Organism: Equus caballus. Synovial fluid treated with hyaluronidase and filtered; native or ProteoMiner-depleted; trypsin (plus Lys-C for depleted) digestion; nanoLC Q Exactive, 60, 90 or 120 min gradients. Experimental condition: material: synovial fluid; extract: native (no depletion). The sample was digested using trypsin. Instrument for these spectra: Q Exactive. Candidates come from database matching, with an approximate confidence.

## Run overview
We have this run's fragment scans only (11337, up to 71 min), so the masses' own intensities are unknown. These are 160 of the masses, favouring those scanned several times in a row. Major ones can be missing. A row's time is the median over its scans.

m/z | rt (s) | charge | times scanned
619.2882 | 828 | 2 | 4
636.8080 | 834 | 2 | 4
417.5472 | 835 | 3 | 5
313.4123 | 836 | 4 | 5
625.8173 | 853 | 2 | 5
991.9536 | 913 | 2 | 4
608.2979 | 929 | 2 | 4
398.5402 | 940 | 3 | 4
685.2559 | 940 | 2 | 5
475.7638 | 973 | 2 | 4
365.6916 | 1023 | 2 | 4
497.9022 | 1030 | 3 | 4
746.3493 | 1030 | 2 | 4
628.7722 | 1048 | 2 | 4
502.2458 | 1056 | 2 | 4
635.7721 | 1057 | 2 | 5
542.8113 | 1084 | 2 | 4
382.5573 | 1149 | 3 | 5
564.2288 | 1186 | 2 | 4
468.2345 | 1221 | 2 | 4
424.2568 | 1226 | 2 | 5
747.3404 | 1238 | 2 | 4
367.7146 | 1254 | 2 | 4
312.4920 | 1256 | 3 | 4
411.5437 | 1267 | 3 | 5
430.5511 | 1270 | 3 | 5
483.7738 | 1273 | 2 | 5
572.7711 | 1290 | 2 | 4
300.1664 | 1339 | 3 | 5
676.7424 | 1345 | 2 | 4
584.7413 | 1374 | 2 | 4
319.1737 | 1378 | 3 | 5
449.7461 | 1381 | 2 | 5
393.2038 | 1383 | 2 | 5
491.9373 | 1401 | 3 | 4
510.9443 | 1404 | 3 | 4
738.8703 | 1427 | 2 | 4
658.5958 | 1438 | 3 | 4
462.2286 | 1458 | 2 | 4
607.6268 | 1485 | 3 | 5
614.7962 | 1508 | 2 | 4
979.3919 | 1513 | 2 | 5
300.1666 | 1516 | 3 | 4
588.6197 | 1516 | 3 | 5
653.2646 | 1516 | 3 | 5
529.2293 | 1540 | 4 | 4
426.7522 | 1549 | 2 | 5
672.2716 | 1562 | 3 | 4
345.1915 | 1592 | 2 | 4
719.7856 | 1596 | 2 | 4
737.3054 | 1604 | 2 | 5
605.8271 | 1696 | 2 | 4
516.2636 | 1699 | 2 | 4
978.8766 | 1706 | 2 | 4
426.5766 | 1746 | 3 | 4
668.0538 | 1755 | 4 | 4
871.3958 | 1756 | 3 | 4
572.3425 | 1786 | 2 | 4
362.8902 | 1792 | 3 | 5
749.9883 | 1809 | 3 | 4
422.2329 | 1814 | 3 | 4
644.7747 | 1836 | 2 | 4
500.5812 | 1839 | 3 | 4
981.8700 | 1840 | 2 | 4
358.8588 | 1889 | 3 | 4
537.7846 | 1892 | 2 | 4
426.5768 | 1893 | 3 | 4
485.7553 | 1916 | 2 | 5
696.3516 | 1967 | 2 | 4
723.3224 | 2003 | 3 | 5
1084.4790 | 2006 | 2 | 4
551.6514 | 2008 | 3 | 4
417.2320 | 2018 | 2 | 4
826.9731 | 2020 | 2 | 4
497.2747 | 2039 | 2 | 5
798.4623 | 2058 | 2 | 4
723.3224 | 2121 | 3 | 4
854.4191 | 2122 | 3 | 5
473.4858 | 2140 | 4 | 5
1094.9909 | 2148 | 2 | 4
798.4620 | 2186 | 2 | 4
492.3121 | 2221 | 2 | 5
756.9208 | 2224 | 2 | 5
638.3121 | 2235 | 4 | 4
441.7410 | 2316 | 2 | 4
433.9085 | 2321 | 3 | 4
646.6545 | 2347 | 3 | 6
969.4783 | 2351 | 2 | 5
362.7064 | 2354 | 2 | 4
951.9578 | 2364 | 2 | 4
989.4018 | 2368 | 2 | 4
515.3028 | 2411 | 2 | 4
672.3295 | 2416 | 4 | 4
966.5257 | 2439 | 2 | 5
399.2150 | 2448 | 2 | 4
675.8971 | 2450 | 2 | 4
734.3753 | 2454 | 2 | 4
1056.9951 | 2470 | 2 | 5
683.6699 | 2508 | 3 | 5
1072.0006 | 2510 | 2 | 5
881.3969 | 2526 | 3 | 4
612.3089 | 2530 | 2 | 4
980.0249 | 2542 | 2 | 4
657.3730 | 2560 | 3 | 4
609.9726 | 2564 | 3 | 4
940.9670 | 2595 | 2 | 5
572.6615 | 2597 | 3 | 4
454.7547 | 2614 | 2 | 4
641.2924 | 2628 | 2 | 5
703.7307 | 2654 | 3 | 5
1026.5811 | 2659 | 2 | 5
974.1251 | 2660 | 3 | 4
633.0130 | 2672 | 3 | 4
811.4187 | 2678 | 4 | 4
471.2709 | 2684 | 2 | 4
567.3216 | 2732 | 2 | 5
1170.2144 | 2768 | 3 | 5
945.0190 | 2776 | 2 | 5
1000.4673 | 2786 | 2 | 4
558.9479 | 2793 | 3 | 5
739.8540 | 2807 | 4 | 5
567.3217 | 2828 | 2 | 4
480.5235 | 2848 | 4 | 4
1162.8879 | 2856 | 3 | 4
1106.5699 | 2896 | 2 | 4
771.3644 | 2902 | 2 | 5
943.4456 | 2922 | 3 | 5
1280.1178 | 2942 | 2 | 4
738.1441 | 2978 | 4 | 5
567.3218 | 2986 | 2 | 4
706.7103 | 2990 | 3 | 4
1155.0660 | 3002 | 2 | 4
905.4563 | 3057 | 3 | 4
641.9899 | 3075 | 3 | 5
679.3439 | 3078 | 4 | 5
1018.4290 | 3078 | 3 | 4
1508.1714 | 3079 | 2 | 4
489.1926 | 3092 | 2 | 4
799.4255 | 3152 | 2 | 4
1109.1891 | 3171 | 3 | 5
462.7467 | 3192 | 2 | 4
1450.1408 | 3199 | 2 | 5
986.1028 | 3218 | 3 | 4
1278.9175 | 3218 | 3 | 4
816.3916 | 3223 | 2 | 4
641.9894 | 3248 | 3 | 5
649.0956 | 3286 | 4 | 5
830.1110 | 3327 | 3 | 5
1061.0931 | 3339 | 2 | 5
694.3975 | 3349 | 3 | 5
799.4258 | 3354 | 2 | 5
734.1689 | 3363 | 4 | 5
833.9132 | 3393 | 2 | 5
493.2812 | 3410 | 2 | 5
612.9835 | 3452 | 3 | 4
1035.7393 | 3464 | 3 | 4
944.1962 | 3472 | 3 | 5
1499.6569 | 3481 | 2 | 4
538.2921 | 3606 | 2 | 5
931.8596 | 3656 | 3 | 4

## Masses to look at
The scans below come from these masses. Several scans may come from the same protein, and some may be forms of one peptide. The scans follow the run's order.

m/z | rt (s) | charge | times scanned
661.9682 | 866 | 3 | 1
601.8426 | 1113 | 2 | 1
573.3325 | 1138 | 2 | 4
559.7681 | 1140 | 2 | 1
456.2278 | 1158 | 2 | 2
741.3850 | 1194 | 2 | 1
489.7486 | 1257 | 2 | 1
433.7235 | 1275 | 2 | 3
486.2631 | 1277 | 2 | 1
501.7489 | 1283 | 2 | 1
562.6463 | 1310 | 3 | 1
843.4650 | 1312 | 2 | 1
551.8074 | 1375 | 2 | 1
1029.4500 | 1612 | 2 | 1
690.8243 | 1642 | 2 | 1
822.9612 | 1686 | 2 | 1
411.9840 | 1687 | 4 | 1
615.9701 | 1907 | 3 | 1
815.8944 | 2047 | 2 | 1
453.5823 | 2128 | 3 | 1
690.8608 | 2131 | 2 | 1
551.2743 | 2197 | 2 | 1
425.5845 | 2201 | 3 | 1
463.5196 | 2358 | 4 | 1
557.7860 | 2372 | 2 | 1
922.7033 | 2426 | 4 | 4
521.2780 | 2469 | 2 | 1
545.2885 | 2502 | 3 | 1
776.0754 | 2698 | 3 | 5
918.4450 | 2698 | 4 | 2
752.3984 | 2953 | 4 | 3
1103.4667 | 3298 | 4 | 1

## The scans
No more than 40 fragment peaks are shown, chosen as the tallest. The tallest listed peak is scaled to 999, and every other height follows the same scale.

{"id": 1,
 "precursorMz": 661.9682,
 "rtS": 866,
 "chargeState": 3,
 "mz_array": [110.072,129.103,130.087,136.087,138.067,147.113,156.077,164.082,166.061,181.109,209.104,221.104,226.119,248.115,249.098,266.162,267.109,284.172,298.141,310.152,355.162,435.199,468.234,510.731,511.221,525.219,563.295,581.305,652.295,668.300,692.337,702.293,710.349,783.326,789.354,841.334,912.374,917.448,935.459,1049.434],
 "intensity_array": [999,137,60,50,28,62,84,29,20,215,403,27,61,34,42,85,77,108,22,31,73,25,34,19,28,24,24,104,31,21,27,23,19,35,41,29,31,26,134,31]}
Candidate: HATKDDN[Deamidated]EHPQEPAEHK
Conf.: near certain, 98%
Identified fragments: 110.07 is imm. H | 129.10 is y1-H2O | 130.09 is y1-NH3 | 147.11 is y1 | 181.11 is a2 | 209.10 is b2 | 226.12 is PQ internal | 249.10 is EH-H2O internal | 266.16 is y2-H2O | 267.11 is EH internal | 284.17 is y2 | 298.14 is EPA internal | 310.15 is b3 | 355.16 is PQE internal | 435.20 is PAEH internal | 468.23 is y8 2+ | 525.22 is b9 2+ | 563.30 is y5-H2O | 581.31 is y5 | 652.30 is PQEPAE internal | 668.30 is b6 | 692.34 is y6-H2O | 702.29 is b12 2+ | 710.35 is y6 | 783.33 is b7 | 912.37 is b8 | 917.45 is y8-H2O | 935.46 is y8 | 1049.43 is b9

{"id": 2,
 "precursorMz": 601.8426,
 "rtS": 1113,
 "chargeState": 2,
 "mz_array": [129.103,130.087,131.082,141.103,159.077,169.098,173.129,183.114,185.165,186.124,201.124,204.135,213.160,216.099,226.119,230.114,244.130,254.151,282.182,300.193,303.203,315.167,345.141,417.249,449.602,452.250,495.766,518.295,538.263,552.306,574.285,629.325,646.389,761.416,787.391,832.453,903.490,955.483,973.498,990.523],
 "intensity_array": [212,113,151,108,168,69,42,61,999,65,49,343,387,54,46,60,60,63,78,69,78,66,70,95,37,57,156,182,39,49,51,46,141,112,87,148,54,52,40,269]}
Candidate: unidentified

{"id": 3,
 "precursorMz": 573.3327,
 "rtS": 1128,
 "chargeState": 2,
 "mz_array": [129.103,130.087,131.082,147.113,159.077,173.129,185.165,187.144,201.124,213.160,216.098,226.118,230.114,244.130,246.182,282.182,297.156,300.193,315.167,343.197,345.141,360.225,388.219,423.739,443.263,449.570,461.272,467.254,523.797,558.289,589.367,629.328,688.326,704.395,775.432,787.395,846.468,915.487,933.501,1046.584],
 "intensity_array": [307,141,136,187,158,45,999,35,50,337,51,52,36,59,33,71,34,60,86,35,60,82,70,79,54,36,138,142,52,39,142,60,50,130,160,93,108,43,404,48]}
Candidate: VLSAADKTNVK
Conf.: near certain, 99%
Identified fragments: 129.10 is y1-H2O | 130.09 is y1-NH3 | 131.08 is SA-CO internal | 147.11 is y1 | 159.08 is SA internal | 173.13 is LS-CO internal | 185.17 is a2 | 201.12 is LS internal | 213.16 is b2 | 216.10 is TN internal | 230.11 is SAA internal | 244.13 is DK internal | 246.18 is y2 | 282.18 is b3-H2O | 300.19 is b3 | 315.17 is ADK internal | 343.20 is b7 2+ | 345.14 is SAAD internal | 360.23 is y3 | 388.22 is y7 2+ | 423.74 is y8 2+ | 443.26 is y4-H2O | 461.27 is y4 | 467.25 is y9 2+ | 523.80 is y10 2+ | 589.37 is y5 | 704.40 is y6 | 775.43 is y7 | 846.47 is y8 | 915.49 is y9-H2O | 933.50 is y9 | 1046.58 is y10

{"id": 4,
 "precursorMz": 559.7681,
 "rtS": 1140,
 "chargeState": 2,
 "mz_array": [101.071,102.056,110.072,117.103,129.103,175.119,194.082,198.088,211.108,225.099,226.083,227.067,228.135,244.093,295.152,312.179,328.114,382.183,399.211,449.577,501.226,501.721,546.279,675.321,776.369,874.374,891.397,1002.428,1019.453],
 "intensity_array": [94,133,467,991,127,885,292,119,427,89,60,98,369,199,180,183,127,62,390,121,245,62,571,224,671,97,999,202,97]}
Candidate: VQDTEFSHR
Conf.: near certain, 99%
Identified fragments: 101.07 is imm. Q | 102.06 is imm. E | 110.07 is imm. H | 175.12 is y1 | 211.11 is b2-NH3 | 225.10 is SH internal | 228.14 is b2 | 244.09 is QD internal | 295.15 is y2-NH3 | 312.18 is y2 | 382.18 is y3-NH3 | 399.21 is y3 | 501.23 is y8-H2O 2+ | 501.72 is y8-NH3 2+ | 546.28 is y4 | 675.32 is y5 | 776.37 is y6 | 874.37 is y7-NH3 | 891.40 is y7 | 1002.43 is y8-NH3 | 1019.45 is y8

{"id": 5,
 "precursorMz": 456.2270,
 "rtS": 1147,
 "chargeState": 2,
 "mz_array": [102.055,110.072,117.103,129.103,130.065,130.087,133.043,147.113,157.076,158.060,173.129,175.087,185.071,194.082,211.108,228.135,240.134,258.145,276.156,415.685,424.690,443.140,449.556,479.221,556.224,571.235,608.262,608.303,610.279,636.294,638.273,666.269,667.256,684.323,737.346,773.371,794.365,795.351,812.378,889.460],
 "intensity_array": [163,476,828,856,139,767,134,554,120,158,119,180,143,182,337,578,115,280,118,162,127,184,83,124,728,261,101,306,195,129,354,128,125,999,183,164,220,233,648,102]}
Candidate: VQLSGEEK plus a sodium ion in place of a proton (+21.982 Da), site not determined
Conf.: very likely, 90%
Identified fragments: 102.06 is imm. E | 129.10 is y1-H2O | 130.09 is y1-NH3 | 147.11 is y1 | 211.11 is b2-NH3 | 228.14 is b2 | 258.15 is y2-H2O | 276.16 is y2 | 571.24 is y5 | 608.30 is a6 | 636.29 is b6 | 684.32 is y6 | 794.37 is y7-H2O | 795.35 is y7-NH3 | 812.38 is y7

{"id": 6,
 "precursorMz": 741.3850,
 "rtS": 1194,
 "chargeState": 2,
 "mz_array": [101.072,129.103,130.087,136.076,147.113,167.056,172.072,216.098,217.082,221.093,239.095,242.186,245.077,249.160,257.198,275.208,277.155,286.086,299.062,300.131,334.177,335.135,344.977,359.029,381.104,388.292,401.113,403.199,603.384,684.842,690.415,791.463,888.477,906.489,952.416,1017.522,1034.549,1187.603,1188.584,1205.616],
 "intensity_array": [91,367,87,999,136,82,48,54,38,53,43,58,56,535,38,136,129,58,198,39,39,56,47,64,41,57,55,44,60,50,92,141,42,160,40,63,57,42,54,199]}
Candidate: IYGNQDTSSQLKK
Conf.: near certain, 99%
Identified fragments: 101.07 is imm. Q | 129.10 is y1-H2O | 130.09 is y1-NH3 | 136.08 is imm. Y | 147.11 is y1 | 172.07 is GN internal | 216.10 is SQ internal | 217.08 is DT internal | 221.09 is YG internal | 242.19 is LK internal | 249.16 is a2 | 257.20 is y2-H2O | 275.21 is y2 | 277.16 is b2 | 300.13 is GNQ internal | 334.18 is b3 | 335.14 is YGN internal | 388.29 is y3 | 603.38 is y5 | 684.84 is y12 2+ | 690.42 is y6 | 791.46 is y7 | 888.48 is y8-H2O | 906.49 is y8 | 1017.52 is y9-NH3 | 1034.55 is y9 | 1187.60 is y11-H2O | 1188.58 is y11-NH3 | 1205.62 is y11

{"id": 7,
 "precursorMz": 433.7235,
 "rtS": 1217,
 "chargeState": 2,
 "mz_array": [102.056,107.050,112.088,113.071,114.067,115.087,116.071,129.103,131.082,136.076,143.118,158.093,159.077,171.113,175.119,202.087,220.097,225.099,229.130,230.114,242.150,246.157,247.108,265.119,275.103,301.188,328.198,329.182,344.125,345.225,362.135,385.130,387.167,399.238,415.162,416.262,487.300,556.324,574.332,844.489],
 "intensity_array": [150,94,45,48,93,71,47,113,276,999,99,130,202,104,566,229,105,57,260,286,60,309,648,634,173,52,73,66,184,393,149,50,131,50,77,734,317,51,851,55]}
Candidate: EYSAAVAR
Conf.: near certain, 99%
Identified fragments: 102.06 is a1 | 112.09 is imm. R-NH3 | 131.08 is SA-CO internal | 136.08 is imm. Y | 143.12 is AV-CO internal | 158.09 is y1-NH3 | 159.08 is SA internal | 171.11 is AV internal | 175.12 is y1 | 229.13 is y2-NH3 | 230.11 is SAA internal | 242.15 is AAV internal | 246.16 is y2 | 265.12 is a2 | 275.10 is b2-H2O | 328.20 is y3-NH3 | 329.18 is SAAV internal | 345.23 is y3 | 362.14 is b3-H2O | 399.24 is y4-NH3 | 416.26 is y4 | 487.30 is y5 | 556.32 is y6-H2O | 574.33 is y6

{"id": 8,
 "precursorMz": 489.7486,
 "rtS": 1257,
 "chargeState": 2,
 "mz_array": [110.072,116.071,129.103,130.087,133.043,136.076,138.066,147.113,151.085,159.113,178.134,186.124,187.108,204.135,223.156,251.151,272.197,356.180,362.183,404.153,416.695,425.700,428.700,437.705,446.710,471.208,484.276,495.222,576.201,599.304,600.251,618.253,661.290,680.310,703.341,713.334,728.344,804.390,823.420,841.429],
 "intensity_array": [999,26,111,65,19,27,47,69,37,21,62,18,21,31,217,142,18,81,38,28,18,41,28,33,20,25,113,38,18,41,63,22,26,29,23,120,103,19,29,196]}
Candidate: unassigned

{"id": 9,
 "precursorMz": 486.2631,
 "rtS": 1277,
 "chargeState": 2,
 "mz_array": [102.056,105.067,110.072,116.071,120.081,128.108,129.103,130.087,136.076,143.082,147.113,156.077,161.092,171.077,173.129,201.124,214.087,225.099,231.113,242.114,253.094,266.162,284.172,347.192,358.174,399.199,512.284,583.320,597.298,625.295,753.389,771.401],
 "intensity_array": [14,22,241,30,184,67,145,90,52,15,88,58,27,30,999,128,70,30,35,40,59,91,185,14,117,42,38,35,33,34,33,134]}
Candidate: SISTALDHK
Conf.: near certain, 99%
Identified fragments: 110.07 is imm. H | 129.10 is y1-H2O | 130.09 is y1-NH3 | 147.11 is y1 | 173.13 is a2 | 201.12 is b2 | 225.10 is DH-CO internal | 253.09 is DH internal | 266.16 is y2-H2O | 284.17 is y2 | 399.20 is y3 | 512.28 is y4 | 583.32 is y5 | 753.39 is y7-H2O | 771.40 is y7

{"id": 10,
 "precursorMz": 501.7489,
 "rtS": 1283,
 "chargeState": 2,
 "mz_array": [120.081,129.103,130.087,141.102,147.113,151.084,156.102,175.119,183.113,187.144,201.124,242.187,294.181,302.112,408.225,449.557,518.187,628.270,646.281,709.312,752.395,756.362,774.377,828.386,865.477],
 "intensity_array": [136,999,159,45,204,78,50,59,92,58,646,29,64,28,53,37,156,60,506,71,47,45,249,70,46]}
Candidate: DLKSENFK + a sodium ion in place of a proton (+21.982 Da) (site open)
Conf.: very likely, 90%
Identified fragments: 120.08 is imm. F | 129.10 is y1-H2O | 130.09 is y1-NH3 | 147.11 is y1 | 201.12 is a2 | 242.19 is LK internal | 294.18 is y2 | 408.23 is y3 | 628.27 is y5-H2O | 646.28 is y5 | 709.31 is b6 | 756.36 is y6-H2O | 774.38 is y6

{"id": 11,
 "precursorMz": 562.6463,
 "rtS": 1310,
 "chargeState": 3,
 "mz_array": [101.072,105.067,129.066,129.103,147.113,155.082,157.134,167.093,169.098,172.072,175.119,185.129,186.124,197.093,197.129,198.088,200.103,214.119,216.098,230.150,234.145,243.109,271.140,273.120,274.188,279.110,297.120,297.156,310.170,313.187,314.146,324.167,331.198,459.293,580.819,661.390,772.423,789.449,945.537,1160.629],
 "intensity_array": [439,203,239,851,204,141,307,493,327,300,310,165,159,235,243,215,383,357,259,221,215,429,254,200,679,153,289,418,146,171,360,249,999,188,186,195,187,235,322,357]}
Candidate: VNGAAISQGVQTTKPSK
Conf.: near certain, 99%
Identified fragments: 101.07 is imm. Q | 129.10 is y1-H2O | 147.11 is y1 | 186.12 is a2 | 197.09 is b2-NH3 | 200.10 is GAA internal | 214.12 is b2 | 230.15 is y4 2+ | 234.15 is y2 | 243.11 is NGA internal | 271.14 is b3 | 273.12 is SQG internal | 313.19 is y3-H2O | 314.15 is NGAA internal | 324.17 is b4-H2O | 331.20 is y3 | 459.29 is y4 | 580.82 is y11 2+ | 661.39 is y6 | 772.42 is y7-NH3 | 789.45 is y7 | 945.54 is y9 | 1160.63 is y11

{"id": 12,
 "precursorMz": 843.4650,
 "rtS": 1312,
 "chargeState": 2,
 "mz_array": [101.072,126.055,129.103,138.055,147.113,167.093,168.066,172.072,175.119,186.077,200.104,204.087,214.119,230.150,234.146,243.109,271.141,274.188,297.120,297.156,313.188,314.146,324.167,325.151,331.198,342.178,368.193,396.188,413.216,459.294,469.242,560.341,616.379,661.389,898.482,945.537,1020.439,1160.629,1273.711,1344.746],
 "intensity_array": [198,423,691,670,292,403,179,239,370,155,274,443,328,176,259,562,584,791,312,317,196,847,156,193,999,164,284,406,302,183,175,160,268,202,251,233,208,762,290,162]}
The same neutral mass as scan 11, at another charge and at about the same time. Recurring here: that scan's b3, y1, y2, y3, y4, y6, y9 and y11.
Candidate: VNGAAISQGVQTTKPSK
Conf.: near certain, 98%
Identified fragments: 101.07 is imm. Q | 129.10 is y1-H2O | 147.11 is y1 | 172.07 is NG internal | 200.10 is GAA internal | 214.12 is b2 | 230.15 is TK internal | 234.15 is y2 | 243.11 is NGA internal | 271.14 is b3 | 313.19 is y3-H2O | 314.15 is NGAA internal | 324.17 is b4-H2O | 325.15 is b4-NH3 | 331.20 is y3 | 342.18 is b4 | 396.19 is b5-NH3 | 413.22 is b5 | 459.29 is y4 | 560.34 is y5 | 661.39 is y6 | 945.54 is y9 | 1160.63 is y11 | 1273.71 is y12 | 1344.75 is y13

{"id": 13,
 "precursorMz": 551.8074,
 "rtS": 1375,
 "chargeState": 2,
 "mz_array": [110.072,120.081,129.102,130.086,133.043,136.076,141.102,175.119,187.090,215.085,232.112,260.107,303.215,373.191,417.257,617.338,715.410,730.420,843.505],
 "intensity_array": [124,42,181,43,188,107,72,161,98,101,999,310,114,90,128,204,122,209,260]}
Candidate: C[Carbamidomethyl]VLLAENRK
Conf.: near certain, 99%
Identified fragments: 129.10 is y1-H2O | 130.09 is y1-NH3 | 133.04 is a1 | 232.11 is a2 | 260.11 is b2 | 303.22 is y2 | 373.19 is b3 | 417.26 is y3 | 617.34 is y5 | 730.42 is y6 | 843.51 is y7

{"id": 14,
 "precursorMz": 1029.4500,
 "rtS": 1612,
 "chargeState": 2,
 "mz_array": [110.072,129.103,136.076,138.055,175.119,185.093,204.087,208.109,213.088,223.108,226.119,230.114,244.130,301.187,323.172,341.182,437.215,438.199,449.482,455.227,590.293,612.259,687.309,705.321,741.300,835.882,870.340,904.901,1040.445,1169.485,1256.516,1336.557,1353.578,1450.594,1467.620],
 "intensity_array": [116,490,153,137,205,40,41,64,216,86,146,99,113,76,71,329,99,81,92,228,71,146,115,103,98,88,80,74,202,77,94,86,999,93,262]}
Candidate: YSPDKNPSEGLEENYC[Carbamidomethyl]R
Conf.: near certain, 99%
Identified fragments: 136.08 is imm. Y | 175.12 is y1 | 185.09 is SP internal | 213.09 is PD internal | 223.11 is a2 | 244.13 is DK internal | 341.18 is PDK internal | 455.23 is PDKN internal | 612.26 is y4 | 687.31 is b6-H2O | 705.32 is b6 | 741.30 is y5 | 870.34 is y6 | 1040.45 is y8 | 1169.49 is y9 | 1256.52 is y10 | 1336.56 is y11-NH3 | 1353.58 is y11 | 1450.59 is y12-NH3 | 1467.62 is y12

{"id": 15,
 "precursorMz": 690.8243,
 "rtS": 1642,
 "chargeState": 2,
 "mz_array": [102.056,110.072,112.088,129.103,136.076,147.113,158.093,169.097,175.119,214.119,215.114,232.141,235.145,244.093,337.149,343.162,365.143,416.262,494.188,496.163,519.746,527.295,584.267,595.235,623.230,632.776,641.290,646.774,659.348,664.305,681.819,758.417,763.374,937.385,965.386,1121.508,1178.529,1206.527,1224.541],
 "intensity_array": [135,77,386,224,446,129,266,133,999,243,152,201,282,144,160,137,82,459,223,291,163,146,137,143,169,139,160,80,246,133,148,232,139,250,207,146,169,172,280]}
Candidate: VNEEEVGGEALGR plus a sodium ion in place of a proton (+21.982 Da), site not determined
Conf.: very likely, 90%
Identified fragments: 102.06 is imm. E | 112.09 is imm. R-NH3 | 158.09 is y1-NH3 | 175.12 is y1 | 214.12 is b2 | 215.11 is y2-NH3 | 232.14 is y2 | 244.09 is NE internal | 343.16 is b3 | 416.26 is y4 | 494.19 is b4 | 519.75 is y10 2+ | 527.30 is y5-H2O | 584.27 is y11 2+ | 595.24 is a5 | 623.23 is b5 | 632.78 is y12-NH3 2+ | 641.29 is y12 2+ | 659.35 is y7 | 681.82 is precursor-H2O 2+ | 758.42 is y8 | 937.39 is a9 | 965.39 is b9 | 1178.53 is a12 | 1206.53 is b12

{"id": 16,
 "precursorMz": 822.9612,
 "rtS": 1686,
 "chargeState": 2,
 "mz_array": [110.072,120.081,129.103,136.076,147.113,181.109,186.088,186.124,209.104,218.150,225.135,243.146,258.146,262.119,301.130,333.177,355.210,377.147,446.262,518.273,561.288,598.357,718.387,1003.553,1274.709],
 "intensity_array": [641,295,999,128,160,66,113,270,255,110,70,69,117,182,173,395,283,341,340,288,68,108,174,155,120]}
Candidate: GKGQGTLSVVTVYHAK
Conf.: near certain, 99%
Identified fragments: 110.07 is imm. H | 129.10 is y1-H2O | 136.08 is imm. Y | 147.11 is y1 | 181.11 is HA-CO internal | 186.09 is GQ internal | 186.12 is b2 | 209.10 is HA internal | 218.15 is y2 | 225.14 is b3-H2O | 243.15 is b3 | 301.13 is YH internal | 355.21 is y3 | 518.27 is y4 | 718.39 is y6 | 1003.55 is y9 | 1274.71 is y12

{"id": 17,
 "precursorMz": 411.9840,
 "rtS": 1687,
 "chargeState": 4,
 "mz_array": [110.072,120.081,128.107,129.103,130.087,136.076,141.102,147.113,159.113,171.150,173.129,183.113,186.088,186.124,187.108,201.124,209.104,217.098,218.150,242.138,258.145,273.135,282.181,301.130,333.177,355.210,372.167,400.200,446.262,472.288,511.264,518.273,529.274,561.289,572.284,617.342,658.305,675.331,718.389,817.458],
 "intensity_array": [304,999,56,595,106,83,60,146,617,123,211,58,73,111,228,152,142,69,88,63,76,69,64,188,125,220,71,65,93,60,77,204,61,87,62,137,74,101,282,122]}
The same neutral mass as scan 16, at another charge and at about the same time. Shared peaks include that scan's b2, y1, y2, y3, y4 and y6.
Candidate: GKGQGTLSVVTVYHAK
Conf.: near certain, 99%
Identified fragments: 110.07 is imm. H | 129.10 is y1-H2O | 130.09 is y1-NH3 | 136.08 is imm. Y | 147.11 is y1 | 186.12 is b2 | 201.12 is y2-NH3 | 218.15 is y2 | 355.21 is y3 | 372.17 is YHA internal | 400.20 is VYH internal | 511.26 is b6-H2O | 518.27 is y4 | 529.27 is b6 | 617.34 is y5 | 718.39 is y6 | 817.46 is y7
Apparently also in the isolation window: FNDLGEK (2+), giving 333.18 is y3 | 446.26 is y4 | 561.29 is y5 | 675.33 is y6

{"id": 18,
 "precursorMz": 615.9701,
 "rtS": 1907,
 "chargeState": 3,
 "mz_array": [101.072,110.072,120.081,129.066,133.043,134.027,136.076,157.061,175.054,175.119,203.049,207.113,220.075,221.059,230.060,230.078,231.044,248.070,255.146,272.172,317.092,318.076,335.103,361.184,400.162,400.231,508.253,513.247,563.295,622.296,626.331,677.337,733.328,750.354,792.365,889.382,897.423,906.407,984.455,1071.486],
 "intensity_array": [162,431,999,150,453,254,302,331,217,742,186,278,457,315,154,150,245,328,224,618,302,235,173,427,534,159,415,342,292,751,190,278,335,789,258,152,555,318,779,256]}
Candidate: FDHLITNVNDNYQPR
Conf.: near certain, 99%
Identified fragments: 101.07 is imm. Q | 110.07 is imm. H | 120.08 is imm. F | 136.08 is imm. Y | 175.12 is y1 | 230.08 is ND internal | 255.15 is y2-NH3 | 272.17 is y2 | 400.16 is b3 | 400.23 is y3 | 513.25 is b4 | 563.30 is y4 | 626.33 is b5 | 677.34 is y5 | 792.37 is y6 | 889.38 is y7-NH3 | 906.41 is y7

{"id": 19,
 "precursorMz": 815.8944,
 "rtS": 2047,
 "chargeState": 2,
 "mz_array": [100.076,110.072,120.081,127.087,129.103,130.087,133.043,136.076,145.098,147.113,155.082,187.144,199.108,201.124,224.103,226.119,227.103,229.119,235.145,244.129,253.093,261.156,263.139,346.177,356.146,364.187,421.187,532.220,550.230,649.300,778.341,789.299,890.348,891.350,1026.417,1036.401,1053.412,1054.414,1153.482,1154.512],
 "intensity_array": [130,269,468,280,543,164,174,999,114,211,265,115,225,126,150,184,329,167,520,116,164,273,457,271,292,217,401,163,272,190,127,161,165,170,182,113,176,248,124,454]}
Candidate: YVTLPVADQDTC[Carbamidomethyl]VK plus a sodium ion in place of a proton (+21.982 Da), site not determined
Conf.: toss-up, 40%
Identified fragments: 129.10 is y1-H2O | 130.09 is y1-NH3 | 133.04 is imm. C(cam) | 136.08 is imm. Y | 147.11 is y1 | 235.15 is a2 | 263.14 is b2 | 346.18 is b3-H2O | 364.19 is b3 | 1154.51 is y10

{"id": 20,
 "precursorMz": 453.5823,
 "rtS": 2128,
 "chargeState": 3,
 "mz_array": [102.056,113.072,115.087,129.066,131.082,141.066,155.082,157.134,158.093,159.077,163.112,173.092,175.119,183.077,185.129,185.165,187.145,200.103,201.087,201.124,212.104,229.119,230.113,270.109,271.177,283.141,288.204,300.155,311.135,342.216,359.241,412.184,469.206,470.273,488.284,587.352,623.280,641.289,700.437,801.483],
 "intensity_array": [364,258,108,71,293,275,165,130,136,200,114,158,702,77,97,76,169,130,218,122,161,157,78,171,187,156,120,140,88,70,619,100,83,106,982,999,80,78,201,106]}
Candidate: GTEAAGATIVEAIR
Conf.: near certain, 99%
Identified fragments: 102.06 is imm. E | 129.07 is AG internal | 131.08 is a2 | 141.07 is b2-H2O | 155.08 is AT-H2O internal | 157.13 is AI-CO internal | 158.09 is y1-NH3 | 159.08 is b2 | 173.09 is AT internal | 175.12 is y1 | 183.08 is EA-H2O internal | 185.13 is AI internal | 200.10 is AAG internal | 201.09 is EA internal | 201.12 is VE-CO internal | 212.10 is GAT-H2O internal | 229.12 is VE internal | 230.11 is GAT internal | 270.11 is b3-H2O | 271.18 is y2-NH3 | 288.20 is y2 | 300.16 is VEA internal | 342.22 is y3-NH3 | 359.24 is y3 | 412.18 is b5-H2O | 469.21 is b6-H2O | 470.27 is y4-H2O | 488.28 is y4 | 587.35 is y5 | 641.29 is b8-H2O | 700.44 is y6 | 801.48 is y7

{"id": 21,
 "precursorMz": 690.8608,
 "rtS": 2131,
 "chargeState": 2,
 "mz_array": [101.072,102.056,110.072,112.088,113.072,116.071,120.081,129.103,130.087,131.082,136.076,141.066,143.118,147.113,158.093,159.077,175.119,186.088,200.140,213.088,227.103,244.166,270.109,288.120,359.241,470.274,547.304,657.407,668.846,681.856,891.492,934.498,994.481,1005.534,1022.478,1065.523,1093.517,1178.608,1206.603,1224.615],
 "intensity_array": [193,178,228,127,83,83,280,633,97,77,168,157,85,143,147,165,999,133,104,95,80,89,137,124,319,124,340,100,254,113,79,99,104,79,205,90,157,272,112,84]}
Candidate: GTEAAGATIVEAIR plus a sodium ion in place of a proton (+21.982 Da), site not determined
Conf.: toss-up, 40%
Identified fragments: 102.06 is imm. E | 112.09 is imm. R-NH3 | 131.08 is a2 | 141.07 is b2-H2O | 158.09 is y1-NH3 | 159.08 is b2 | 175.12 is y1 | 270.11 is b3-H2O | 288.12 is b3 | 359.24 is y3 | 547.30 is y11 2+ | 681.86 is precursor-H2O 2+ | 934.50 is y9-NH3 | 994.48 is a11 | 1005.53 is y10-NH3 | 1022.48 is b11 | 1065.52 is a12 | 1093.52 is b12 | 1178.61 is a13 | 1206.60 is b13

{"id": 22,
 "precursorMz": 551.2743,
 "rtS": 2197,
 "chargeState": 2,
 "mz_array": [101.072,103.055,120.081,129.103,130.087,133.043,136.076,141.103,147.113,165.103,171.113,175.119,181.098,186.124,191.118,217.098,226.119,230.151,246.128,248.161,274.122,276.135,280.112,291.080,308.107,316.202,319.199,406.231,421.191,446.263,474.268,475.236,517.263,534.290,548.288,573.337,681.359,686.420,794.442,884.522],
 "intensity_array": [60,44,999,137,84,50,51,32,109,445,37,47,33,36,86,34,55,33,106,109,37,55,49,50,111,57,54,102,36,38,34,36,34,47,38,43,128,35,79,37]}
Candidate: FC[Carbamidomethyl]LFQSATK
Conf.: near certain, 99%
Identified fragments: 101.07 is imm. Q | 120.08 is imm. F | 129.10 is y1-H2O | 130.09 is y1-NH3 | 133.04 is imm. C(cam) | 147.11 is y1 | 230.15 is y2-H2O | 246.13 is C[Carbamidomethyl]L-CO internal | 248.16 is y2 | 274.12 is C[Carbamidomethyl]L internal | 276.14 is FQ internal | 280.11 is a2 | 308.11 is b2 | 319.20 is y3 | 406.23 is y4 | 421.19 is b3 | 517.26 is y5-NH3 | 534.29 is y5 | 681.36 is y6 | 794.44 is y7

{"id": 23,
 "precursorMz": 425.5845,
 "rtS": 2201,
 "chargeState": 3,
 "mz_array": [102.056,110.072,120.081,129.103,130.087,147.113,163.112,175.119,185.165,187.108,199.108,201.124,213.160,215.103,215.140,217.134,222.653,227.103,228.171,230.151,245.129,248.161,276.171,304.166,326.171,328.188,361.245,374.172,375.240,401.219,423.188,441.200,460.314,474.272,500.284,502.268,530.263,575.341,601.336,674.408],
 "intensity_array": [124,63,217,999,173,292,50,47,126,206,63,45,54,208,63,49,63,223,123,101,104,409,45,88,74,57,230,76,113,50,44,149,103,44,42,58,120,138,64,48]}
Candidate: VKFPEVDVLTK
Conf.: near certain, 99%
Identified fragments: 102.06 is imm. E | 120.08 is imm. F | 129.10 is y1-H2O | 130.09 is y1-NH3 | 147.11 is y1 | 228.17 is b2 | 230.15 is y2-H2O | 248.16 is y2 | 326.17 is PEV internal | 328.19 is DVL internal | 361.25 is y3 | 374.17 is FPE internal | 375.24 is b3 | 441.20 is PEVD internal | 460.31 is y4 | 502.27 is KFPE internal | 575.34 is y5 | 601.34 is b5 | 674.41 is y6

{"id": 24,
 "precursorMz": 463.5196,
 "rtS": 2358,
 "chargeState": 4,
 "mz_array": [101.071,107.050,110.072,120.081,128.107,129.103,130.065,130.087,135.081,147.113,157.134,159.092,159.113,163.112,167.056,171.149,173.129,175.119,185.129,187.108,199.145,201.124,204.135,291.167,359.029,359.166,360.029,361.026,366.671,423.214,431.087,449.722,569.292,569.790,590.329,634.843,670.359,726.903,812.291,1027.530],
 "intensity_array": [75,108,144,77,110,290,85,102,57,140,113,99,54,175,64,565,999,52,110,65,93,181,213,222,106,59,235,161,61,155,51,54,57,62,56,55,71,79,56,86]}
Candidate: VVSILAIQH[Carbamidomethyl]KDWLSGK
Conf.: toss-up, 45%
Competing matches: VVSILAIQHK[Carbamidomethyl]DWLSGK, long shot, 20%; VVSILAIQHKD[Carbamidomethyl]WLSGK, long shot, 10%
The peaks do not settle the modification site.
Identified fragments (best match): 101.07 is imm. Q | 110.07 is imm. H | 129.10 is y1-H2O | 130.09 is y1-NH3 | 147.11 is y1 | 159.09 is imm. W | 171.15 is a2 | 187.11 is y2-NH3 | 199.15 is b2 | 204.14 is y2 | 291.17 is y3 | 569.29 is y9-H2O 2+ | 569.79 is y9-NH3 2+ | 590.33 is y5 | 634.84 is y10 2+ | 670.36 is y11 2+ | 726.90 is y12 2+ | 1027.53 is y8

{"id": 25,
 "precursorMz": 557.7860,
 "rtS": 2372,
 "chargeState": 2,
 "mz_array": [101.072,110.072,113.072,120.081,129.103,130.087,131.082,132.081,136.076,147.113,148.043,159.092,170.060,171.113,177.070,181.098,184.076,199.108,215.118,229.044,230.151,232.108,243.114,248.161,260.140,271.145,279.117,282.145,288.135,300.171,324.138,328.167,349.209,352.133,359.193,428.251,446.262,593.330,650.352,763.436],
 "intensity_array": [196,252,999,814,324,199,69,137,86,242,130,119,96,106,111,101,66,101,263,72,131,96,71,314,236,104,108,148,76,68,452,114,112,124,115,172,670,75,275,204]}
Candidate: [Carbamidomethyl]-M[Oxidation]FLGFPTTK
Conf.: likely, 70%
Identified fragments: 120.08 is imm. F | 129.10 is y1-H2O | 130.09 is y1-NH3 | 147.11 is y1 | 171.11 is LG internal | 177.07 is a1 | 181.10 is PT-H2O internal | 199.11 is PT internal | 215.12 is y4-NH3 2+ | 230.15 is y2-H2O | 248.16 is y2 | 288.14 is b2-CH4SO | 324.14 is a2 | 349.21 is y3 | 352.13 is b2 | 428.25 is y4-H2O | 446.26 is y4 | 593.33 is y5 | 650.35 is y6 | 763.44 is y7

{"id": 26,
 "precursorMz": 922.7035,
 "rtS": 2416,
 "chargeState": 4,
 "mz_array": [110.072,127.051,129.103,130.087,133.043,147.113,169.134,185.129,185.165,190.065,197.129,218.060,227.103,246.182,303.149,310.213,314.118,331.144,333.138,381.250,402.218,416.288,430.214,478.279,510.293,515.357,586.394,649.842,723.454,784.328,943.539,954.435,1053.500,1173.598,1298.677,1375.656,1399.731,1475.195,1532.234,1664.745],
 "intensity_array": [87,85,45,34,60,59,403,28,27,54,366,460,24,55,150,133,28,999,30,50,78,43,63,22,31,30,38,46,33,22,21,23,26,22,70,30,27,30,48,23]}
Candidate: C[Carbamidomethyl]GLVPVLAENYETRPGSAC[Carbamidomethyl]VDTPEEGYHAVAVVK
Conf.: very likely, 90%
Identified fragments: 110.07 is imm. H | 129.10 is y1-H2O | 130.09 is y1-NH3 | 133.04 is a1 | 147.11 is y1 | 169.13 is VP-CO internal | 185.13 is LA internal | 190.07 is a2 | 197.13 is VP internal | 218.06 is b2 | 227.10 is PE internal | 246.18 is y2 | 303.15 is a3 | 310.21 is LVP internal | 331.14 is b3 | 381.25 is PVLA internal | 402.22 is a4 | 416.29 is y4 | 430.21 is b4 | 510.29 is PVLAE internal | 515.36 is y5 | 586.39 is y6 | 649.84 is y12 2+ | 723.45 is y7 | 943.54 is y9 | 1298.68 is y12 | 1399.73 is y13 | 1475.20 is y27 2+

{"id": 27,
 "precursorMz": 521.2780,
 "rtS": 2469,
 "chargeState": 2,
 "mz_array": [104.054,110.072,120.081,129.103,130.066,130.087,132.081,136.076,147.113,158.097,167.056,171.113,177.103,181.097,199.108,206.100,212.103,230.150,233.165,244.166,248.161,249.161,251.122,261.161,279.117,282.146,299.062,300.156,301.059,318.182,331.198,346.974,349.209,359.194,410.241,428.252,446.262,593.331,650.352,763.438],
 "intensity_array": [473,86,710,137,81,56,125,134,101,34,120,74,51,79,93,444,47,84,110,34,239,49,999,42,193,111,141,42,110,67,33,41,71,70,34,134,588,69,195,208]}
Candidate: MFLGFPTTK
Conf.: near certain, 99%
Identified fragments: 104.05 is imm. M | 120.08 is imm. F | 129.10 is y1-H2O | 130.09 is y1-NH3 | 147.11 is y1 | 171.11 is LG internal | 181.10 is PT-H2O internal | 199.11 is PT internal | 230.15 is y2-H2O | 233.17 is FL-CO internal | 248.16 is y2 | 251.12 is a2 | 261.16 is FL internal | 279.12 is b2 | 282.15 is PTT-H2O internal | 300.16 is PTT internal | 318.18 is FLG internal | 331.20 is y3-H2O | 349.21 is y3 | 428.25 is y4-H2O | 446.26 is y4 | 593.33 is y5 | 650.35 is y6 | 763.44 is y7

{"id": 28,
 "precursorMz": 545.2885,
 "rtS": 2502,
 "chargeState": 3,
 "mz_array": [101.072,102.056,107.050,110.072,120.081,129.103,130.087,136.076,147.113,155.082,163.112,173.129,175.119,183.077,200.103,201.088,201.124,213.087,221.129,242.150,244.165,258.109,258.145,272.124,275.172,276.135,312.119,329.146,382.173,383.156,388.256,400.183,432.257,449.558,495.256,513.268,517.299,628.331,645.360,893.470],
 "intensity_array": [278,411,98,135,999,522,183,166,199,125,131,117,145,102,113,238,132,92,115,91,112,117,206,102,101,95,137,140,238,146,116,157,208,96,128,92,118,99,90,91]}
Candidate: QAEAIVETFQELQK
Conf.: near certain, 99%
Identified fragments: 101.07 is a1 | 102.06 is imm. E | 120.08 is imm. F | 129.10 is y1-H2O | 130.09 is y1-NH3 | 147.11 is y1 | 183.08 is b2-NH3 | 200.10 is b2 | 201.09 is AE internal | 242.15 is LQ internal | 258.11 is QE internal | 258.15 is y2-NH3 | 272.12 is AEA internal | 275.17 is y2 | 276.14 is FQ internal | 312.12 is b3-NH3 | 329.15 is b3 | 382.17 is b4-H2O | 383.16 is b4-NH3 | 388.26 is y3 | 400.18 is b4 | 495.26 is b5-H2O | 513.27 is b5 | 517.30 is y4 | 628.33 is y5-NH3 | 645.36 is y5 | 893.47 is y7

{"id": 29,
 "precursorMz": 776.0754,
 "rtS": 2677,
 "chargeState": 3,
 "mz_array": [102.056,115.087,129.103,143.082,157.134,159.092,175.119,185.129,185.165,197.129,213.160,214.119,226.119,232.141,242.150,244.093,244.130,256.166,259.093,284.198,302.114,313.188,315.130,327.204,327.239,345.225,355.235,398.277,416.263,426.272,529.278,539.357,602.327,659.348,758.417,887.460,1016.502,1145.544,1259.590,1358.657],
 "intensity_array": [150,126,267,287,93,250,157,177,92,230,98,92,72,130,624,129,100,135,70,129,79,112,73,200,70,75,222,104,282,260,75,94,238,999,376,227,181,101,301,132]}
Against scan 15, the neutral mass is about 945.57 Da heavier. The peaks in common include that scan's y1, y2, y4, y7 and y8.
Candidate: AAVLALWDKVNEEEVGGEALGR
Conf.: near certain, 99%
Identified fragments: 102.06 is imm. E | 115.09 is a2 | 143.08 is b2 | 157.13 is LA-CO internal | 159.09 is imm. W | 175.12 is y1 | 185.13 is LA internal | 185.17 is VL-CO internal | 213.16 is VL internal | 214.12 is VN internal | 232.14 is y2 | 242.15 is b3 | 244.09 is NE internal | 244.13 is DK internal | 259.09 is EE internal | 284.20 is AVL internal | 302.11 is WD internal | 315.13 is GGEA internal | 327.24 is a4 | 345.23 is y3 | 355.24 is b4 | 398.28 is a5 | 416.26 is y4 | 426.27 is b5 | 529.28 is WDKV internal | 539.36 is b6 | 602.33 is y6 | 659.35 is y7 | 758.42 is y8 | 887.46 is y9 | 1016.50 is y10 | 1145.54 is y11 | 1259.59 is y12 | 1358.66 is y13

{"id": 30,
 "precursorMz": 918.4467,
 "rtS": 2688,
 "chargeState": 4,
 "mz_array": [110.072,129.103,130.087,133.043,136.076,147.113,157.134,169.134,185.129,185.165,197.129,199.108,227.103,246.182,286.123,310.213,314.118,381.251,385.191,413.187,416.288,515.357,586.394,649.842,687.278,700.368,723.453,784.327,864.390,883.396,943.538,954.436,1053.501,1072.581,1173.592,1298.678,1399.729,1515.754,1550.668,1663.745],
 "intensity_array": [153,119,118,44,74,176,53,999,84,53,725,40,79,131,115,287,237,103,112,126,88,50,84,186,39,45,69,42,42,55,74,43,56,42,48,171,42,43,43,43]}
Candidate: no reliable match

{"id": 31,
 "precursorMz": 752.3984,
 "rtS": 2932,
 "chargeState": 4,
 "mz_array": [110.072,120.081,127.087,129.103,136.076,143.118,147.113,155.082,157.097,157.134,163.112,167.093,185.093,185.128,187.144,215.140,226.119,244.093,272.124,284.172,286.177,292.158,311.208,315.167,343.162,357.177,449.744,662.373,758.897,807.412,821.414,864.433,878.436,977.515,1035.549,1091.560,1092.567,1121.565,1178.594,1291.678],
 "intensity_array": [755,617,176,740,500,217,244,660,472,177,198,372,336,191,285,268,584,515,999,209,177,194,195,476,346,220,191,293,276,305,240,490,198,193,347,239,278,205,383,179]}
Candidate: VGDALTLAVGHLDDLPGALSNLSDLH[Carbamidomethyl]AHK
Conf.: long shot, 35%
Identified fragments: 110.07 is imm. H | 127.09 is PG-CO internal | 129.10 is a2 | 147.11 is y1 | 155.08 is PG internal | 157.10 is b2 | 157.13 is AL-CO internal | 185.13 is AL internal | 187.14 is LT-CO internal | 215.14 is LT internal | 226.12 is PGA internal | 244.09 is GDA internal | 272.12 is b3 | 284.17 is y2 | 286.18 is ALT internal | 315.17 is a4 | 343.16 is b4 | 357.18 is GDAL internal | 662.37 is y5 | 758.90 is y14 2+ | 864.43 is y7 | 977.52 is y8 | 1091.56 is y9 | 1092.57 is y9 13C | 1178.59 is y10 | 1291.68 is y11

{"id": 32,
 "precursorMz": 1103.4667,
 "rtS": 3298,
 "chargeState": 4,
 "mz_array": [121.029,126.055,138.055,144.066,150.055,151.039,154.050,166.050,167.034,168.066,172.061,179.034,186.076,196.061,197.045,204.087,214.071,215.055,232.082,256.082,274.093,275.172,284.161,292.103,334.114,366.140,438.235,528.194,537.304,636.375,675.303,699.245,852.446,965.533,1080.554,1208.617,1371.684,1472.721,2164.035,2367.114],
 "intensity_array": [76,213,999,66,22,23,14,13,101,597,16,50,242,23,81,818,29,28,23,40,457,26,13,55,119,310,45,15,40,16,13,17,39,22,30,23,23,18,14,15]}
Candidate: SITFN[Glycan:HexNAc5Hex4NeuAc2]ETYQDISEVVYGAK isolated at M+1
Conf.: very likely, 90%
Identified fragments: 138.06 is HexNAc fragment oxonium | 144.07 is HexNAc fragment oxonium | 168.07 is HexNAc-2H2O oxonium | 186.08 is HexNAc-H2O oxonium | 204.09 is HexNAc oxonium | 274.09 is NeuAc-H2O oxonium | 275.17 is y3 | 284.16 is b3-H2O | 292.10 is NeuAc oxonium | 366.14 is HexHexNAc oxonium | 438.24 is y4 | 528.19 is Hex2HexNAc oxonium | 537.30 is y5 | 636.38 is y6 | 675.30 is b6-NH3 | 852.45 is y8 | 965.53 is y9 | 1080.55 is y10 | 1208.62 is y11 | 1371.68 is y12 | 1472.72 is y13 | 2164.04 is Y0 | 2367.11 is Y1

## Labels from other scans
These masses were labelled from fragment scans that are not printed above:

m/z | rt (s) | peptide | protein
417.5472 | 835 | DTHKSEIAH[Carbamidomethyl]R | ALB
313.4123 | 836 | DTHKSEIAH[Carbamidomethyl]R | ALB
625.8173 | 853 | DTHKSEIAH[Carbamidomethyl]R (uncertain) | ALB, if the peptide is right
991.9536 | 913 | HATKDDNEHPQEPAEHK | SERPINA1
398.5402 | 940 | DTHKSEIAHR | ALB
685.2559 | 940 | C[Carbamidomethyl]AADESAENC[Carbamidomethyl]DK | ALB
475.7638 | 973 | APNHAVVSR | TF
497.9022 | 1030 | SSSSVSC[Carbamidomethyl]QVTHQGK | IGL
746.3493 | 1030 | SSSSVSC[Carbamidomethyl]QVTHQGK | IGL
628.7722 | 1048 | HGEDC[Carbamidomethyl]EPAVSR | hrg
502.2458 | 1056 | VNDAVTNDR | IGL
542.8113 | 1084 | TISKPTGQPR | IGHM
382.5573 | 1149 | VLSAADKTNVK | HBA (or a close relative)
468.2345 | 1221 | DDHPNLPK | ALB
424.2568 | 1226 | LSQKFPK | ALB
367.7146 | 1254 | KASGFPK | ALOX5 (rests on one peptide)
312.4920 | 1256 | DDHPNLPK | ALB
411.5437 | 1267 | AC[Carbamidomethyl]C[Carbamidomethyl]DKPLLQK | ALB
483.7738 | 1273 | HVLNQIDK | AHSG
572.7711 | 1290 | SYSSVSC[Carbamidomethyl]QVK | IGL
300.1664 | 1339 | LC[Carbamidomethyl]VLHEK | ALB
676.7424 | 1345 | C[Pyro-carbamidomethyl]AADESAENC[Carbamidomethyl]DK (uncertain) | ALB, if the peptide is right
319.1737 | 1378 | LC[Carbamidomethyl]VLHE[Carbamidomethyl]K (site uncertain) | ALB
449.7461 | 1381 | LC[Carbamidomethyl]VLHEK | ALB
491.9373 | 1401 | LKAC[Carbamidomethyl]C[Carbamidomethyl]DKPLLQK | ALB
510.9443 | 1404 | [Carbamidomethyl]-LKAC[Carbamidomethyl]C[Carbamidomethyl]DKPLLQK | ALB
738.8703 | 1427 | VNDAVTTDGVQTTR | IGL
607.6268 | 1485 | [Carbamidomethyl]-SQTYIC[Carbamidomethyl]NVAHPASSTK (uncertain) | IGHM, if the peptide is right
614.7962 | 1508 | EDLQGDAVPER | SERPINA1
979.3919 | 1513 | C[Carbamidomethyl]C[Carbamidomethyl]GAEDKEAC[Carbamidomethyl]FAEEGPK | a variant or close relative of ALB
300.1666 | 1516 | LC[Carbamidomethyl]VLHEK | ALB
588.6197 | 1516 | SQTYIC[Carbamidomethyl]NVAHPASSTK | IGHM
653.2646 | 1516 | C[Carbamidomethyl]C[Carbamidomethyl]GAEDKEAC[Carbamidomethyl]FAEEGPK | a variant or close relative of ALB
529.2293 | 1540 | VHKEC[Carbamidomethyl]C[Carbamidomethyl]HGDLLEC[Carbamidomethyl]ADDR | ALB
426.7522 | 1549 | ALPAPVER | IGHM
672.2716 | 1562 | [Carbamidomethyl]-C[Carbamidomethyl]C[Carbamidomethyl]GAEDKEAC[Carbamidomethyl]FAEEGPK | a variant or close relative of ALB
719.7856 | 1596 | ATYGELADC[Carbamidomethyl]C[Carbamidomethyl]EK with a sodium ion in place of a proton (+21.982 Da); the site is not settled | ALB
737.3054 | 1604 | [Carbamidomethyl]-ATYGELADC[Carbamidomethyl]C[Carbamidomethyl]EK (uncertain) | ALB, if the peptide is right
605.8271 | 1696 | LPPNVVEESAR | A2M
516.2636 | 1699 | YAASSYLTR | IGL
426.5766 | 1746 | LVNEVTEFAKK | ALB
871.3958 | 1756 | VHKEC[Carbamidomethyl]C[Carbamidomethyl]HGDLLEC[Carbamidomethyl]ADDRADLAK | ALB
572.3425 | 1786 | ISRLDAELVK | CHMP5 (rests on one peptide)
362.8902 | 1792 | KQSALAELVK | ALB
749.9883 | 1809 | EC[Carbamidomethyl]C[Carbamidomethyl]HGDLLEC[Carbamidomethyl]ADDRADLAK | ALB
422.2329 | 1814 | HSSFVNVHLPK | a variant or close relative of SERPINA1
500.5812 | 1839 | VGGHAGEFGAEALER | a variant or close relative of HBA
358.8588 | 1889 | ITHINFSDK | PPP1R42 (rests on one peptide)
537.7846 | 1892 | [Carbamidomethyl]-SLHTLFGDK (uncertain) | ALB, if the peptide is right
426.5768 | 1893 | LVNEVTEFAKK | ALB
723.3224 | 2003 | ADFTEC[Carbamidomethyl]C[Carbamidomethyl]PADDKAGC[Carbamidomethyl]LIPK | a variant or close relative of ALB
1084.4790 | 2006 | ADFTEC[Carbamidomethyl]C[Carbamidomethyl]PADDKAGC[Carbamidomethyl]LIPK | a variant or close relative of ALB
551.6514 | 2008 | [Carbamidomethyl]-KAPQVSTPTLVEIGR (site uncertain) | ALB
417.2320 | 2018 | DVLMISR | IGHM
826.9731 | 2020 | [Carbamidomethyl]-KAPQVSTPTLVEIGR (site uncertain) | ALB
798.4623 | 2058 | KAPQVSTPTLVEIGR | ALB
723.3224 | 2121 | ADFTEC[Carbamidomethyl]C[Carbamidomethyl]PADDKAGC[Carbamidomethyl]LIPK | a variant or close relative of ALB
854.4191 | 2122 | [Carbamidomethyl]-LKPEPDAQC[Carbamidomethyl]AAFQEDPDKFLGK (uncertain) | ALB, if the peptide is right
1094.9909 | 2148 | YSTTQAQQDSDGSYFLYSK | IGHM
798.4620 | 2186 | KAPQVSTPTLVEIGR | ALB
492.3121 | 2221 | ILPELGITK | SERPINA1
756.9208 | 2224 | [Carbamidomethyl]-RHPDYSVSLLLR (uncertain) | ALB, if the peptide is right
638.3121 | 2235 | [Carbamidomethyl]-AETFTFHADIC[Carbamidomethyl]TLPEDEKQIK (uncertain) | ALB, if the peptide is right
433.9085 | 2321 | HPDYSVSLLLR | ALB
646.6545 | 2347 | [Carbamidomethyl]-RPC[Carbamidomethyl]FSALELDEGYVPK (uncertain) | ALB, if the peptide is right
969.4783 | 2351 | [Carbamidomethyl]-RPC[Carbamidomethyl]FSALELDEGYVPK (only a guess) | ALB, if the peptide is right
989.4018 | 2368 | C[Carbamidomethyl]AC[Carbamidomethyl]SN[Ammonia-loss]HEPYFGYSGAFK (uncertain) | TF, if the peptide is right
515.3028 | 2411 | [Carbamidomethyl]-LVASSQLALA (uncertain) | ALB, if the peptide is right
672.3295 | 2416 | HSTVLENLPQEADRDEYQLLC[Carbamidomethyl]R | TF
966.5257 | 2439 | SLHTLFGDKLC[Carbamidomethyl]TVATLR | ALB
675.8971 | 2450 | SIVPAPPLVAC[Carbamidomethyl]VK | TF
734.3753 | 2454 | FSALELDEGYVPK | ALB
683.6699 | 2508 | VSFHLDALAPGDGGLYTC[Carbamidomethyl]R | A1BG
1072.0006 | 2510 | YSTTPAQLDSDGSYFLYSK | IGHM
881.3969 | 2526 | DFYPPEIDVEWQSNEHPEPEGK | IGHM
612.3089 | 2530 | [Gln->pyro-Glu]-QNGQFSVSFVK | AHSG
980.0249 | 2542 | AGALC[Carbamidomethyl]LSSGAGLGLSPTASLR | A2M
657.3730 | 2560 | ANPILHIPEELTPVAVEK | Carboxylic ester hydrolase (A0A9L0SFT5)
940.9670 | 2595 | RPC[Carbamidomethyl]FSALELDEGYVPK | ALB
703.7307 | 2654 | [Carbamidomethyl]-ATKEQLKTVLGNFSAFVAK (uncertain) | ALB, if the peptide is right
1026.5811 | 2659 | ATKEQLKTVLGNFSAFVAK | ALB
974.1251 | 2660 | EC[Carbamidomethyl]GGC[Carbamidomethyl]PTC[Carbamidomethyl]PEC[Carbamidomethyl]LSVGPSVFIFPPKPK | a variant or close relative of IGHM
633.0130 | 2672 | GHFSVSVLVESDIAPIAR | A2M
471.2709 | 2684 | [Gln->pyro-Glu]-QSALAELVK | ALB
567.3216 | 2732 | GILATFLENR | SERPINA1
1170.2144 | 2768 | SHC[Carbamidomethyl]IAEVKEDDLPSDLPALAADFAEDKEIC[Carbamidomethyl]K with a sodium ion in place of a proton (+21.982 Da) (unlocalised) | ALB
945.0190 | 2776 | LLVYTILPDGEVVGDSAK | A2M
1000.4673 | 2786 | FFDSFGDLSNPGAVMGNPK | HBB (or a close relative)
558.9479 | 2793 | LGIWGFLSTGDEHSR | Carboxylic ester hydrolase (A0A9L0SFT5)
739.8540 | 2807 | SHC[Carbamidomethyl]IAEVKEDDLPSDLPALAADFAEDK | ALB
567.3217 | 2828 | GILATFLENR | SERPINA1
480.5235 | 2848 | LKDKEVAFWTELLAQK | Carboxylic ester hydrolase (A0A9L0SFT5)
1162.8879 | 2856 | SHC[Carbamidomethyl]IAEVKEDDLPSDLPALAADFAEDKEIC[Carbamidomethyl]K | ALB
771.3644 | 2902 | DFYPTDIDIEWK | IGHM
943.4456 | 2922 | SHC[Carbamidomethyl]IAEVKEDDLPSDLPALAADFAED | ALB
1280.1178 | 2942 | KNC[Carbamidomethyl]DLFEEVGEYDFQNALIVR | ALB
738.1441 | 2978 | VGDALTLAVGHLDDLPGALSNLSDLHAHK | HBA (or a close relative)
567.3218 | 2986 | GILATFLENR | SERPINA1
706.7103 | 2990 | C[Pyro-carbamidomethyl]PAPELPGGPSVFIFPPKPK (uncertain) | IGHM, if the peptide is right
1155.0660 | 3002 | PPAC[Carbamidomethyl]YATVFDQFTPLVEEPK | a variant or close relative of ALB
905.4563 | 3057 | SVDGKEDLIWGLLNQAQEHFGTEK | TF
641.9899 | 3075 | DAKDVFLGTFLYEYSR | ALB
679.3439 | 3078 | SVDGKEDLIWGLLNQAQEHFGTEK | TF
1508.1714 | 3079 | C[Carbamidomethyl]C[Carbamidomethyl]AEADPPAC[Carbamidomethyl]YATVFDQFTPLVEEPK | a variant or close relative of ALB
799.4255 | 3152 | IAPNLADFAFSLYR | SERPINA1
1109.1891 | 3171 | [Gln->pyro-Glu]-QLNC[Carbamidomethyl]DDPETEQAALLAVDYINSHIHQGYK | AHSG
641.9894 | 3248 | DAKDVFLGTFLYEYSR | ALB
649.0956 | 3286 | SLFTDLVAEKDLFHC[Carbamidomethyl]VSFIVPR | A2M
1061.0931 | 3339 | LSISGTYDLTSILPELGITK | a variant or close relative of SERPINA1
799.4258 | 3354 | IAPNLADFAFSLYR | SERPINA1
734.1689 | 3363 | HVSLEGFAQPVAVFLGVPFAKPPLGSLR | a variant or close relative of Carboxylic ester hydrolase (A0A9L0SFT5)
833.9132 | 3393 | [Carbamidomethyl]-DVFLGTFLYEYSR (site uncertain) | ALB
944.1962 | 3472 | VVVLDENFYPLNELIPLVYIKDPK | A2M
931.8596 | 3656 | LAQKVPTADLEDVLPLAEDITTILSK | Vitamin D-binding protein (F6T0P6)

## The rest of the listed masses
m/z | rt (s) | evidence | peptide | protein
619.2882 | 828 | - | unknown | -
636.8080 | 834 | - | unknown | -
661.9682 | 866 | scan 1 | HATKDDN[Deamidated]EHPQEPAEHK | SERPINA1
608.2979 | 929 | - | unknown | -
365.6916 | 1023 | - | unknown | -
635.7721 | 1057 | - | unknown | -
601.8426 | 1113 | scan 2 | unknown | -
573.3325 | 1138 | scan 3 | VLSAADKTNVK | HBA (or a close relative)
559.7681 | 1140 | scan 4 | VQDTEFSHR | APOB
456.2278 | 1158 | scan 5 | VQLSGEEK plus a sodium ion in place of a proton (+21.982 Da), site not determined | HBB (or a close relative)
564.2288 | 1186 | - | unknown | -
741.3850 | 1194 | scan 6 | IYGNQDTSSQLKK | ITIH2
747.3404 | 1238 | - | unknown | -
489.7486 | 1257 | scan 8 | unknown | -
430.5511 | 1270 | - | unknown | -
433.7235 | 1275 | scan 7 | EYSAAVAR | ITIH4
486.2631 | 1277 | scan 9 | SISTALDHK | APOB
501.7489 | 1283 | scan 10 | DLKSENFK with a sodium ion in place of a proton (+21.982 Da) (unlocalised) | TF
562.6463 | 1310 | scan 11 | VNGAAISQGVQTTKPSK | a variant or close relative of IGL
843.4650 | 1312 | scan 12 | VNGAAISQGVQTTKPSK | a variant or close relative of IGL
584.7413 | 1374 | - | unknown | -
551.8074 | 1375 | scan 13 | C[Carbamidomethyl]VLLAENRK | PLG
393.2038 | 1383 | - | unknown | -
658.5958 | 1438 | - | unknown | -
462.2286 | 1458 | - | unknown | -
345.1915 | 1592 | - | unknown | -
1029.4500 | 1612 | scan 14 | YSPDKNPSEGLEENYC[Carbamidomethyl]R | PLG
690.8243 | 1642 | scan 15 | VNEEEVGGEALGR with a sodium ion in place of a proton (+21.982 Da); the site is not settled | HBB (or a close relative)
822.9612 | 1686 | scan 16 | GKGQGTLSVVTVYHAK | Complement C3 (A0A9L0RG95)
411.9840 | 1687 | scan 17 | GKGQGTLSVVTVYHAK | Complement C3 (A0A9L0RG95)
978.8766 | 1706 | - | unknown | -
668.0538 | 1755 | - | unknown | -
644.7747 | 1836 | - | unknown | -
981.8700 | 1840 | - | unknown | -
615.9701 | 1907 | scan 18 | FDHLITNVNDNYQPR | C1QB
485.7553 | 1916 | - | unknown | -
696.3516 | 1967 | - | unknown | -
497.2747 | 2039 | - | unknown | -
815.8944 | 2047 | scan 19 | YVTLPVADQDTC[Carbamidomethyl]VK plus a sodium ion in place of a proton (+21.982 Da), site not determined (only a guess) | Haptoglobin (F6XWM5), if the peptide is right
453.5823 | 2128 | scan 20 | GTEAAGATIVEAIR | SERPINA1
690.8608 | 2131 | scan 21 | GTEAAGATIVEAIR, carrying a sodium ion in place of a proton (+21.982 Da) at an undetermined site (only a guess) | SERPINA1, if the peptide is right
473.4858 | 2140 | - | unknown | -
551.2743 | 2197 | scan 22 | FC[Carbamidomethyl]LFQSATK | TF
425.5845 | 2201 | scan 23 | VKFPEVDVLTK | APOB
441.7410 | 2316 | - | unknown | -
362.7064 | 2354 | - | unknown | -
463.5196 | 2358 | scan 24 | VVSILAIQH[Carbamidomethyl]KDWLSGK (only a guess) | IGHM, if the peptide is right
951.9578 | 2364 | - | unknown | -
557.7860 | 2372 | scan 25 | [Carbamidomethyl]-M[Oxidation]FLGFPTTK (uncertain) | HBA (or a close relative), if the peptide is right
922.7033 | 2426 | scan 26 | C[Carbamidomethyl]GLVPVLAENYETRPGSAC[Carbamidomethyl]VDTPEEGYHAVAVVK | a variant or close relative of TF
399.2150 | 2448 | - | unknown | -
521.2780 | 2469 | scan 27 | MFLGFPTTK | HBA (or a close relative)
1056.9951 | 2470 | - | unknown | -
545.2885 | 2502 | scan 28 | QAEAIVETFQELQK | APOB
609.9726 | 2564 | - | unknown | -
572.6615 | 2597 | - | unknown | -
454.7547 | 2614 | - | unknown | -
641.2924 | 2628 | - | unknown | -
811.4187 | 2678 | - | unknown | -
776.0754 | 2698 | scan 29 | AAVLALWDKVNEEEVGGEALGR | HBB (or a close relative)
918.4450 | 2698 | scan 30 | unknown | -
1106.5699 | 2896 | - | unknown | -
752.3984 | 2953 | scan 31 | VGDALTLAVGHLDDLPGALSNLSDLH[Carbamidomethyl]AHK (only a guess) | HBA (or a close relative), if the peptide is right
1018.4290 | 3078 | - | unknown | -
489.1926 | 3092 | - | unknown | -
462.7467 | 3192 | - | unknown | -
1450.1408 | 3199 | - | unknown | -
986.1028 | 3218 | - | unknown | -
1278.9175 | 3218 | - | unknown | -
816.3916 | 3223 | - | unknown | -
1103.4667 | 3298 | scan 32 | SITFN[Glycan:HexNAc5Hex4NeuAc2]ETYQDISEVVYGAK isolated at M+1 | SERPINC1
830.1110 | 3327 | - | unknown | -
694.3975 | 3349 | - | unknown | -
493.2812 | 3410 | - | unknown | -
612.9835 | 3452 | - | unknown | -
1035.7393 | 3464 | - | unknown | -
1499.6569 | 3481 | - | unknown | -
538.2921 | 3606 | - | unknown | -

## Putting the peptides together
- Scans 1 and 20: 2 peptides of Serpin family A member 1 (SERPINA1, F7CYP1). These scans cover residues 36-52 and 371-384 of its 421 residues. Scan 21 may belong here too.
- Scans 3 and 27: 2 peptides of Hemoglobin subunit alpha (HBA, P01958). These scans cover residues 2-12 and 33-41 of its 142 residues. Scans 25 and 31 may belong here too.
- Scans 4, 9, 23 and 28: 4 peptides of Apolipoprotein B (APOB, A0A3Q2HRX3). These scans cover residues 316-329, 1853-1861, 1953-1961 and 3781-3791 of its 4562 residues.
- Scans 5, 15 and 29: 3 peptides of Hemoglobin subunit beta (HBB, P02062). These scans cover residues 1-30 of its 146 residues.
- Scans 10, 22 and 26: 3 peptides of Serotransferrin (TF, P27425) or of its close relatives.
- Scans 13 and 14: 2 peptides of Plasminogen (PLG, A0A9L0SQ87). These scans cover residues 140-148 and 204-220 of its 878 residues.